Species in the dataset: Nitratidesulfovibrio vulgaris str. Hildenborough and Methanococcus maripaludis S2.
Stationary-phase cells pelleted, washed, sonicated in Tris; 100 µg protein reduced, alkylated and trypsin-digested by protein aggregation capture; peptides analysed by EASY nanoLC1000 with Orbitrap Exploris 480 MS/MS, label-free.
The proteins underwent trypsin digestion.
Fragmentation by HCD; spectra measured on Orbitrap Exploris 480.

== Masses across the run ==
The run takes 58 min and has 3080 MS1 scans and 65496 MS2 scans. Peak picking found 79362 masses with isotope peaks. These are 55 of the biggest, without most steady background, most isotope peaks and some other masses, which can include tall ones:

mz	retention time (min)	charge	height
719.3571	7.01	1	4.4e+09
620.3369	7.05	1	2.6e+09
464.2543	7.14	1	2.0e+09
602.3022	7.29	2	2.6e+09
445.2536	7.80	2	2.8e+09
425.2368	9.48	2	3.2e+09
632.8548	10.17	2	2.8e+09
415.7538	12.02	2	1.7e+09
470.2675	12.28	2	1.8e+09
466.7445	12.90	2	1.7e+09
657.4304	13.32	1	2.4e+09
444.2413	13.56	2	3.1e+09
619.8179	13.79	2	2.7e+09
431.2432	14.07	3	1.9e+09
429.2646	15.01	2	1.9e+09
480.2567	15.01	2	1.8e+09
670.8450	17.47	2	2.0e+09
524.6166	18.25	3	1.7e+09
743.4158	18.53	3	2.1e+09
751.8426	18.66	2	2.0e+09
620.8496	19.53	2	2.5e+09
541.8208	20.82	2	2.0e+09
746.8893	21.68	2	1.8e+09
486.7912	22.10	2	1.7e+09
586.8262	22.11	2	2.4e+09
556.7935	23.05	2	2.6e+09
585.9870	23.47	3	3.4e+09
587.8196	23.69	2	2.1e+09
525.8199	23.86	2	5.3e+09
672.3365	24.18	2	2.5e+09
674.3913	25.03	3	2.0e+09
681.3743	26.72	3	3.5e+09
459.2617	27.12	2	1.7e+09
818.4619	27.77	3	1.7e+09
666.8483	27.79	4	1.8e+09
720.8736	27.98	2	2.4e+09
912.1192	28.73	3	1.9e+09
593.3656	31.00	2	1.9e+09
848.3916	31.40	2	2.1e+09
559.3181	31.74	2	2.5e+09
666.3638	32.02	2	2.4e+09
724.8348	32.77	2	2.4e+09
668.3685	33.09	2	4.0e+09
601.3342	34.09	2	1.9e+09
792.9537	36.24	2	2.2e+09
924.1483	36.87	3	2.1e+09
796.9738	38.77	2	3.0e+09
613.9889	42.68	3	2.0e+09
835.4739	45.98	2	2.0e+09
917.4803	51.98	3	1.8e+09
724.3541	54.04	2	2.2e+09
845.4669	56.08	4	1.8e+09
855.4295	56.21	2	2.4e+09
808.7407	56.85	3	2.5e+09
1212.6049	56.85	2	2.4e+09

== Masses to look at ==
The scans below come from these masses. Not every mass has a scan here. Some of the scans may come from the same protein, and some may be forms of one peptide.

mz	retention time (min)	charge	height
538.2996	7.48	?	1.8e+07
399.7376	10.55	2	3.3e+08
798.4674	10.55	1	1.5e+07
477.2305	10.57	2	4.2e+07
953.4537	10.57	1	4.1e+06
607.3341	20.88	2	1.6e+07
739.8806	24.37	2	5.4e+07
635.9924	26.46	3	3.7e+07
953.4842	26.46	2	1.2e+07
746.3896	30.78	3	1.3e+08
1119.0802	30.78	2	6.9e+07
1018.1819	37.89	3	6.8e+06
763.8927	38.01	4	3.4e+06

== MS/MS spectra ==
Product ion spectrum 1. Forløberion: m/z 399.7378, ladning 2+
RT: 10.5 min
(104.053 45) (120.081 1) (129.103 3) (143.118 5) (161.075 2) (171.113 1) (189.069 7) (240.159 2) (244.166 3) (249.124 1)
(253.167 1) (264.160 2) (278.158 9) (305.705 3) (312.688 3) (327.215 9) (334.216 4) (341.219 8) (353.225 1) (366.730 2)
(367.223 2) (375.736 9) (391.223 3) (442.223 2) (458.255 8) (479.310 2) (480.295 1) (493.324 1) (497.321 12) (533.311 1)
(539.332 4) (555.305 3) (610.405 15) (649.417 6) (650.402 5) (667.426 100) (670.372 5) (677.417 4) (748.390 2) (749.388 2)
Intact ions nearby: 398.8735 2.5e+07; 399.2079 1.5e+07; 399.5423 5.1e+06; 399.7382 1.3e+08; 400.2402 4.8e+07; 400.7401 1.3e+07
Identified fragments:
y2+ +PK	244.166
y3+ +P	341.219
y4+ +R	497.321
y5+ +I	610.405
y5++	305.705
y6+ +G	667.426
y6++	334.216
b2+ +MG	189.069
b4+ +IR	458.255
b5+ +P	555.305
b5++	278.158
y1-H2O+	129.103
y4-H2O+	479.310
y4-NH3+	480.295
y6-NH3+	650.402
a2+	161.075
p-NH3++	391.223
int GI-CO	143.118
int GI	171.113
int GIR	327.215
immonium M	104.053
Rank 1: MGIRPPK, 99%

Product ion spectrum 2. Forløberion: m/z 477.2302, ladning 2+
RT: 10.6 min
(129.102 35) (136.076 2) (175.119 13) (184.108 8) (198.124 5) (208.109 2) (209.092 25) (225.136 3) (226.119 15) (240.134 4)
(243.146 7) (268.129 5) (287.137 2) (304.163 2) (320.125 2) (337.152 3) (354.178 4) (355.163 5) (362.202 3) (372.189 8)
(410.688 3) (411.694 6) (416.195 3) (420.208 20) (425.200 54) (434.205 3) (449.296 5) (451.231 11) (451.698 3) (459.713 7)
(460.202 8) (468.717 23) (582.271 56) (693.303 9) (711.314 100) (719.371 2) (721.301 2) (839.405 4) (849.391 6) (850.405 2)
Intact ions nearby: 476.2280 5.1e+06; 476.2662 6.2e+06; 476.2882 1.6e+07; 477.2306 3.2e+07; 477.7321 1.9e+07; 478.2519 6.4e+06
Identified fragments:
y1+ +R	175.119
y2+ +E	304.163
y3+ +F	451.231
y4+ +M	582.271
y5+ +E	711.314
y6+ +K	839.405
y6++	420.208
b2+ +NK	243.146
b3+ +E	372.189
y2-NH3+	287.137
y3-NH3+	434.205
y5-H2O+	693.303
y6-NH3++	411.694
b2-H2O+	225.136
b2-NH3+	226.119
b3-H2O+	354.178
b3-NH3+	355.163
p-NH3++	468.717
Rank 1: NKEMFER, 99%

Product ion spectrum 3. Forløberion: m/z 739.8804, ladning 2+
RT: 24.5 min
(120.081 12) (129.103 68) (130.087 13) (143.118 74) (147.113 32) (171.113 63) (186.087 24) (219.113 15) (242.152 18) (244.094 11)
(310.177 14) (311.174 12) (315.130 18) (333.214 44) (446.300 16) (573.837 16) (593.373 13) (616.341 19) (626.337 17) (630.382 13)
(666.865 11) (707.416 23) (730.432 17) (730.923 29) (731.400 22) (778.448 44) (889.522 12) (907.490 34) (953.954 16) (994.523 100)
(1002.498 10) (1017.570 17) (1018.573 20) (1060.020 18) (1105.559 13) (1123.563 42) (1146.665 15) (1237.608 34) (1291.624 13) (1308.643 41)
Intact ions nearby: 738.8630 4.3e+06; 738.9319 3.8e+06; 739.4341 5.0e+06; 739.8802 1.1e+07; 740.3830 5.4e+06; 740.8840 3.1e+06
Identified fragments:
y1+ +K	147.113
y3+ +SV	333.214
y4+ +I	446.300
y5+ +F	593.373
y6+ +N	707.416
y7+ +A	778.448
y8+ +E	907.490
y9+ +S	994.523
y10+ +E	1123.563
y11+ +N	1237.608
y12+ +A	1308.643
b2+ +AV	171.113
b3+ +A	242.152
y1-H2O+	129.103
y1-NH3+	130.087
y10-H2O+	1105.559
y12-NH3+	1291.624
a2+	143.118
int AN	186.087
int NE	244.094
int ANE	315.130
immonium F	120.081
Rank 1: AVANESEANFISVK, 99%

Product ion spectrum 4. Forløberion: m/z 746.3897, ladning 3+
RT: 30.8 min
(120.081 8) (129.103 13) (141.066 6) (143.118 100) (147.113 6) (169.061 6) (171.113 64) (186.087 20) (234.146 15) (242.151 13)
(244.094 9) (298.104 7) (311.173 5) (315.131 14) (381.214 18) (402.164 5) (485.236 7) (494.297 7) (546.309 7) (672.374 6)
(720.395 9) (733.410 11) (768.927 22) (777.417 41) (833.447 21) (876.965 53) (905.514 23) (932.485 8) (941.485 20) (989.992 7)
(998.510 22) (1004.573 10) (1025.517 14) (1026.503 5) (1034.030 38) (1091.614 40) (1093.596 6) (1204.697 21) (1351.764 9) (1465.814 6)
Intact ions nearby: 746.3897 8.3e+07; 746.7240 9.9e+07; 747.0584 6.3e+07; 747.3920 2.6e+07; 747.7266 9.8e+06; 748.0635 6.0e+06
Relative to scan 3, the neutral mass is about 758.40 Da heavier. Recurring here: that scan's b2+, b3+ and y1+. Shifted by that mass: that scan's y3+ to 1091.614 (y10+ here), y4+ to 1204.697 (y11+ here), y5+ to 1351.764 (y12+ here), y6+ to 1465.814 (y13+ here).
Identified fragments:
y1+ +K	147.113
y2+ +S	234.146
y3+ +F	381.214
y4+ +I	494.297
y6+ +PE	720.395
y7+ +G	777.417
y8+ +K	905.514
y9+ +V	1004.573
y10+ +S	1091.614
y10++	546.309
y11+ +I	1204.697
y12+ +F	1351.764
y13+ +N	1465.814
y13++	733.410
y14++ +A	768.927
y15++ +E	833.447
y16++ +S	876.965
y17++ +E	941.485
y18++ +N	998.510
y19++ +A	1034.030
b2+ +AV	171.113
b3+ +A	242.151
b5+ +NE	485.236
y1-H2O+	129.103
y17-H2O++	932.485
y18-NH3++	989.992
y19-NH3++	1025.517
a2+	143.118
int AN	186.087
int NE	244.094
int ANE	315.131
int ANES	402.164
immonium F	120.081
Rank 1: AVANESEANFISVKGPEIFSK, 99%

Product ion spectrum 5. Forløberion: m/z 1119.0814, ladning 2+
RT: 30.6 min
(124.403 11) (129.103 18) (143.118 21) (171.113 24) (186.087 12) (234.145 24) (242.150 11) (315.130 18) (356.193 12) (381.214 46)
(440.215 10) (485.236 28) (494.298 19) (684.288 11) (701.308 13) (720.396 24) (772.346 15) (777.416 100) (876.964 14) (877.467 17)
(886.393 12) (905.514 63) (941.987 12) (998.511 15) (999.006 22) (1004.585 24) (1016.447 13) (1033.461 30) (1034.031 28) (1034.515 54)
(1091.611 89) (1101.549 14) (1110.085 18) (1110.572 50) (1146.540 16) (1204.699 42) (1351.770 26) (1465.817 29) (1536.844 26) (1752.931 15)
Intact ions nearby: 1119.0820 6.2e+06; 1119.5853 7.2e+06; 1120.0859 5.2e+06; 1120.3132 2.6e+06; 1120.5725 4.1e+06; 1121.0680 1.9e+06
Same neutral mass as scan 4, at another charge and at about the same time. Shared peaks include scan 4's y9+, y10+, y11+, y12+, y13+, y16++, y18++ and y19++.
Identified fragments:
y2+ +SK	234.145
y3+ +F	381.214
y4+ +I	494.298
y6+ +PE	720.396
y7+ +G	777.416
y8+ +K	905.514
y9+ +V	1004.585
y10+ +S	1091.611
y11+ +I	1204.699
y12+ +F	1351.770
y13+ +N	1465.817
y14+ +A	1536.844
y16+ +SE	1752.931
y16++	876.964
y18++ +NE	998.511
y19++ +A	1034.031
b2+ +AV	171.113
b3+ +A	242.150
b4+ +N	356.193
b5+ +E	485.236
b7+ +SE	701.308
b8+ +A	772.346
b9+ +N	886.393
b10+ +F	1033.461
b11+ +I	1146.540
y1-H2O+	129.103
b7-NH3+	684.288
b10-NH3+	1016.447
a2+	143.118
p-H2O++	1110.085
p-NH3++	1110.572
int AN	186.087
int ANE	315.130
y16++ 13C	877.467
y18++ 13C	999.006
Rank 1: AVANESEANFISVKGPEIFSK, 99%

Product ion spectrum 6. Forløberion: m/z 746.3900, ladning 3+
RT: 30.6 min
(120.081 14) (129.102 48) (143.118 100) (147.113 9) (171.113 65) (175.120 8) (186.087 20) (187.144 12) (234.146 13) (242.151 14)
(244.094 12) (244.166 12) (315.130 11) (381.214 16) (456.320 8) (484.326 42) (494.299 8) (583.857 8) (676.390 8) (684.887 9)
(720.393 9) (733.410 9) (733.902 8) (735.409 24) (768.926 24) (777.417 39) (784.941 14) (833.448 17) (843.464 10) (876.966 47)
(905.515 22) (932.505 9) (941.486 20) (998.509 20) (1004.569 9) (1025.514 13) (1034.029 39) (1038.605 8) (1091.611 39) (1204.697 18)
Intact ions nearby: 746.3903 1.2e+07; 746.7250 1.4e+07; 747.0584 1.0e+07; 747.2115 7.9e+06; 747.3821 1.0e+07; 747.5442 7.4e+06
The same neutral mass as scan 5, in a different charge state and at about the same time. Shared peaks include scan 5's y6+, y7+, y8+, y10+, y11+, y16++, y18++ and y19++.
Identified fragments:
y1+ +K	147.113
y2+ +S	234.146
y3+ +F	381.214
y4+ +I	494.299
y6+ +PE	720.393
y7+ +G	777.417
y8+ +K	905.515
y10+ +SV	1091.611
y11+ +I	1204.697
y12++ +F	676.390
y13++ +N	733.410
y14++ +A	768.926
y15++ +E	833.448
y16++ +S	876.966
y17++ +E	941.486
y18++ +N	998.509
y19++ +A	1034.029
b2+ +AV	171.113
b3+ +A	242.151
y1-H2O+	129.102
y19-NH3++	1025.514
a2+	143.118
int AN	186.087
int NE	244.094
int ANE	315.130
immonium F	120.081
Rank 1: AVANESEANFISVKGPEIFSK, 99%

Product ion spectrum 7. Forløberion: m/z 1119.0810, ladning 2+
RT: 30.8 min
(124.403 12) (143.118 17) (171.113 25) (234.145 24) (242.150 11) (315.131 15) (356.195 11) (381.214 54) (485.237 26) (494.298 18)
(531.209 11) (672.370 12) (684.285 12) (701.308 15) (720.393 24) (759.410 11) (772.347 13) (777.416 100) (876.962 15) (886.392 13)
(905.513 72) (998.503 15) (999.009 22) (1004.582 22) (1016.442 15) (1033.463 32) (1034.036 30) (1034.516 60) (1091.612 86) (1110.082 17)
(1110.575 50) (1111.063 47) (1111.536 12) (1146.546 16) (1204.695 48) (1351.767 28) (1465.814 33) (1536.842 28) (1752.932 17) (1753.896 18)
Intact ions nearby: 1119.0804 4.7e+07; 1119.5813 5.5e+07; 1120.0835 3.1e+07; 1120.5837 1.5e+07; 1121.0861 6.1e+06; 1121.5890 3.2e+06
The same neutral mass as scan 4, in a different charge state and at about the same time. Shared peaks include that scan's y9+, y10+, y11+, y12+, y13+, y16++, y18++ and y19++.
Identified fragments:
y2+ +SK	234.145
y3+ +F	381.214
y4+ +I	494.298
y6+ +PE	720.393
y7+ +G	777.416
y8+ +K	905.513
y9+ +V	1004.582
y10+ +S	1091.612
y11+ +I	1204.695
y12+ +F	1351.767
y13+ +N	1465.814
y14+ +A	1536.842
y16+ +SE	1752.932
y16++	876.962
y18++ +NE	998.503
y19++ +A	1034.036
b2+ +AV	171.113
b3+ +A	242.150
b4+ +N	356.195
b5+ +E	485.237
b7+ +SE	701.308
b8+ +A	772.347
b9+ +N	886.392
b10+ +F	1033.463
b11+ +I	1146.546
y7-H2O+	759.410
b7-NH3+	684.285
b10-NH3+	1016.442
a2+	143.118
p-H2O++	1110.082
p-NH3++	1110.575
int ANE	315.131
y18++ 13C	999.009
Rank 1: AVANESEANFISVKGPEIFSK, 99%

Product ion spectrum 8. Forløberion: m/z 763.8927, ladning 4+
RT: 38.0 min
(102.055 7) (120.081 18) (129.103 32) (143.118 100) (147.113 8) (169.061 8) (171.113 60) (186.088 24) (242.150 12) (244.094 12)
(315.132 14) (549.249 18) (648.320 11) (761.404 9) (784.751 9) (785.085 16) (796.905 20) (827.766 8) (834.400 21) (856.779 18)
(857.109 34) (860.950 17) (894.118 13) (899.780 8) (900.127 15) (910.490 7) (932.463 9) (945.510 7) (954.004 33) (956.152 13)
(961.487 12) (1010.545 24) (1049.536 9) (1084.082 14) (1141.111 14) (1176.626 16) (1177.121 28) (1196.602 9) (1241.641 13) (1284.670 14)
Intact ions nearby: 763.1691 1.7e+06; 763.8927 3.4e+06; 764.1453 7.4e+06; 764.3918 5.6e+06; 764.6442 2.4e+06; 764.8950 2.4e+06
Against scan 5, this peptide measures about 815.39 Da heavier. Shared peaks include that scan's b2+ and b3+. Moved by the same mass, divided by the ion's charge: that scan's y2+ to 1049.536 (y9+ here), y3+ to 1196.602 (y10+ here), y16++ to 1284.670 (y23++ here).
Identified fragments:
y1+ +K	147.113
y5+	549.249
y6+ +V	648.320
y7+ +W	834.400
y9+ +SK	1049.536
y10+ +F	1196.602
y14++	796.905
y15++ +K	860.950
y16++ +V	910.490
y17++ +S	954.004
y18++ +I	1010.545
y19++ +F	1084.082
y20++ +N	1141.111
y21++ +A	1176.626
y21+++	784.751
y22+++ +E	827.766
y23++ +S	1284.670
y23+++	856.779
y24+++ +E	899.780
y26+++ +AN	961.487
b2+ +AV	171.113
b3+ +A	242.150
y1-H2O+	129.103
a2+	143.118
int AN	186.088
int NE	244.094
int ANE	315.132
immonium E	102.055
immonium F	120.081
y21+++ 13C	785.085
y23+++ 13C	857.109
y21++ 13C	1177.121
Rank 1: AVANESEANFISVKGPEIFSKWVGESEK, 99%

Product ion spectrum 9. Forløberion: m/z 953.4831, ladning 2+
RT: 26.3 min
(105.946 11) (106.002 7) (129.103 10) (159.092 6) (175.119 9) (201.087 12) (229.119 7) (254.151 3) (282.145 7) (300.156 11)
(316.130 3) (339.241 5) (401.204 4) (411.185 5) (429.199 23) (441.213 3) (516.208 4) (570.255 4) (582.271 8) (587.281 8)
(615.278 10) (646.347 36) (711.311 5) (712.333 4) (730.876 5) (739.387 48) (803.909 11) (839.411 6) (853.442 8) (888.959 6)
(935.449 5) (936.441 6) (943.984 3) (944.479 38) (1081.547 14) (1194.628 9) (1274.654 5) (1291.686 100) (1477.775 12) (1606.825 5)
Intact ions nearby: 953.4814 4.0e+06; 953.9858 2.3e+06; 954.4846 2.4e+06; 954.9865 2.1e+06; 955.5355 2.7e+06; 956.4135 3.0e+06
Relative to scan 2, the neutral mass is about 952.51 Da heavier. Recurring here: that scan's y1+, y4+, y5+ and y6+.
Identified fragments:
y1+ +R	175.119
y4+ +MFE	582.271
y5+ +E	711.311
y6+ +K	839.411
y8+ +KN	1081.547
y9+ +I	1194.628
y10+ +P	1291.686
y10++	646.347
y11+ +W	1477.775
y11++	739.387
y12++ +E	803.909
y13++ +V	853.442
y14++ +A	888.959
b2+ +EA	201.087
b3+ +V	300.156
b4+ +E	429.199
b5+ +W	615.278
b6+ +P	712.333
y7-H2O+	935.449
y10-NH3+	1274.654
y11-NH3++	730.876
b3-H2O+	282.145
b4-H2O+	411.185
a4+	401.204
a5+	587.281
p-H2O++	944.479
int VE	229.119
int EW	316.130
int PIK	339.241
immonium W	159.092
Rank 1: EAVEWPIKNKEMFER, 99%

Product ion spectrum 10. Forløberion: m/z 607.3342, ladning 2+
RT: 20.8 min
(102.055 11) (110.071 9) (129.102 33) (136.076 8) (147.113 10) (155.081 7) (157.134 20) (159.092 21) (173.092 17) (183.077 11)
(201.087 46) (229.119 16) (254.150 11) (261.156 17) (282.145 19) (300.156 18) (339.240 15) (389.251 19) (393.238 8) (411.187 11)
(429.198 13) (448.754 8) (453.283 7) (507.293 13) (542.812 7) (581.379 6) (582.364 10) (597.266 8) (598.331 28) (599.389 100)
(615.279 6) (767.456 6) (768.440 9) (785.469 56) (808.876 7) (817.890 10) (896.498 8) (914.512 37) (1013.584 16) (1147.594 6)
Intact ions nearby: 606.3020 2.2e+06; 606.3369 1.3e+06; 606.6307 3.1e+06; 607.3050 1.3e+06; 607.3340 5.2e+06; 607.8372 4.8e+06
Relative to scan 9, this peptide measures about 692.30 Da lighter. The peaks in common include that scan's b2+, b3+, b4+ and b5+. Shifted by that mass, divided by the ion's charge: scan 9's y6+ to 147.113 (y1+ here), y8+ to 389.251 (y3+ here), y10+ to 599.389 (y5+ here), y11+ to 785.469 (y6+ here), y11++ to 393.238 (y6++ here).
Identified fragments:
y1+ +K	147.113
y2+ +N	261.156
y3+ +K	389.251
y5+ +PI	599.389
y6+ +W	785.469
y6++	393.238
y7+ +E	914.512
y8+ +V	1013.584
y8++	507.293
y9++ +A	542.812
b2+ +EA	201.087
b3+ +V	300.156
b4+ +E	429.198
b5+ +W	615.279
y1-H2O+	129.102
y5-NH3+	582.364
y6-NH3+	768.440
y7-H2O+	896.498
y7-H2O++	448.754
b2-H2O+	183.077
b3-H2O+	282.145
b4-H2O+	411.187
b5-H2O+	597.266
a1+	102.055
a2+	173.092
p-H2O++	598.331
int VE	229.119
int PIK	339.240
int PIKN	453.283
immonium W	159.092
Rank 1: EAVEWPIKNK, 99%

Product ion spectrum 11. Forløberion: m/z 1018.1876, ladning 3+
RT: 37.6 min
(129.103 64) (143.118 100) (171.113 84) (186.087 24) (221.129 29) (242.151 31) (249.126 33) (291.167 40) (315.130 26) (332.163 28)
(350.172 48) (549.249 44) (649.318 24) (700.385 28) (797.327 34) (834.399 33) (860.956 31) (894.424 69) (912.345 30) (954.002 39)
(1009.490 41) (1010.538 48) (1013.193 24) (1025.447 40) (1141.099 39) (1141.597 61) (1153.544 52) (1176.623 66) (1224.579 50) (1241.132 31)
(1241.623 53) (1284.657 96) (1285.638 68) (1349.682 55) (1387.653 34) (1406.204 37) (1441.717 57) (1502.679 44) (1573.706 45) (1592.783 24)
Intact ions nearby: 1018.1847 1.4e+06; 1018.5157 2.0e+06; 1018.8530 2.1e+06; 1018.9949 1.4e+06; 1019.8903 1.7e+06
Same neutral mass as scan 8, at another charge and at about the same time. The peaks in common include scan 8's y5+, y7+, y15++, y17++, y18++, y20++, y21++ and y23++.
Identified fragments:
y5+	549.249
y7+ +WV	834.399
y14+	1592.783
y15++ +K	860.956
y17++ +SV	954.002
y18++ +I	1010.538
y20++ +NF	1141.099
y21++ +A	1176.623
y22++ +E	1241.132
y23++ +S	1284.657
y25++ +NE	1406.204
y26++ +A	1441.717
b2+ +AV	171.113
b3+ +A	242.151
y1-H2O+	129.103
a2+	143.118
int AN	186.087
int ANE	315.130
y20++ 13C	1141.597
Rank 1: AVANESEANFISVKGPEIFSKWVGESEK, 90%
Probable co-eluting peptide: TFTIADYAKLDFDEDSGK/2 at m/z 1018.48, with b2+ 249.126, y3+ 291.167, b3+ 350.172, b6+ 649.318, y7+ 797.327, y9+ 1025.447, y10+ 1153.544, y11+ 1224.579, y14+ 1573.706

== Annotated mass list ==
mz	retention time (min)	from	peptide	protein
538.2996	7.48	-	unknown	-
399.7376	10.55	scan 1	MGIRPPK	CDC48 cell division cycle protein family member (Q6M0U2)
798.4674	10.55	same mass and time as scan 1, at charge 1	MGIRPPK	CDC48 cell division cycle protein family member (Q6M0U2)
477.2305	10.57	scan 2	NKEMFER	CDC48 cell division cycle protein family member (Q6M0U2)
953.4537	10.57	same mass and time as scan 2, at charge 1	NKEMFER	CDC48 cell division cycle protein family member (Q6M0U2)
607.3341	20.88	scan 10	EAVEWPIKNK	CDC48 cell division cycle protein family member (Q6M0U2)
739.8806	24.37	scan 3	AVANESEANFISVK	CDC48 cell division cycle protein family member (Q6M0U2)
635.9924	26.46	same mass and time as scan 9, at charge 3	EAVEWPIKNKEMFER	CDC48 cell division cycle protein family member (Q6M0U2)
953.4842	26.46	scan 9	EAVEWPIKNKEMFER	CDC48 cell division cycle protein family member (Q6M0U2)
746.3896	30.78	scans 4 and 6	AVANESEANFISVKGPEIFSK	CDC48 cell division cycle protein family member (Q6M0U2)
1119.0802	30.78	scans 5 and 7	AVANESEANFISVKGPEIFSK	CDC48 cell division cycle protein family member (Q6M0U2)
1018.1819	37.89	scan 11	AVANESEANFISVKGPEIFSKWVGESEK	CDC48 cell division cycle protein family member (Q6M0U2)
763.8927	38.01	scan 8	AVANESEANFISVKGPEIFSKWVGESEK	CDC48 cell division cycle protein family member (Q6M0U2)

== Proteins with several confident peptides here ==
- Scans 1, 2, 3, 4, 5, 6, 7, 8, 9, 10 and 11: 7 peptides of CDC48 cell division cycle protein family member (MMP0176, Q6M0U2). These scans cover residues 521-542 and 560-587 of its 788 residues.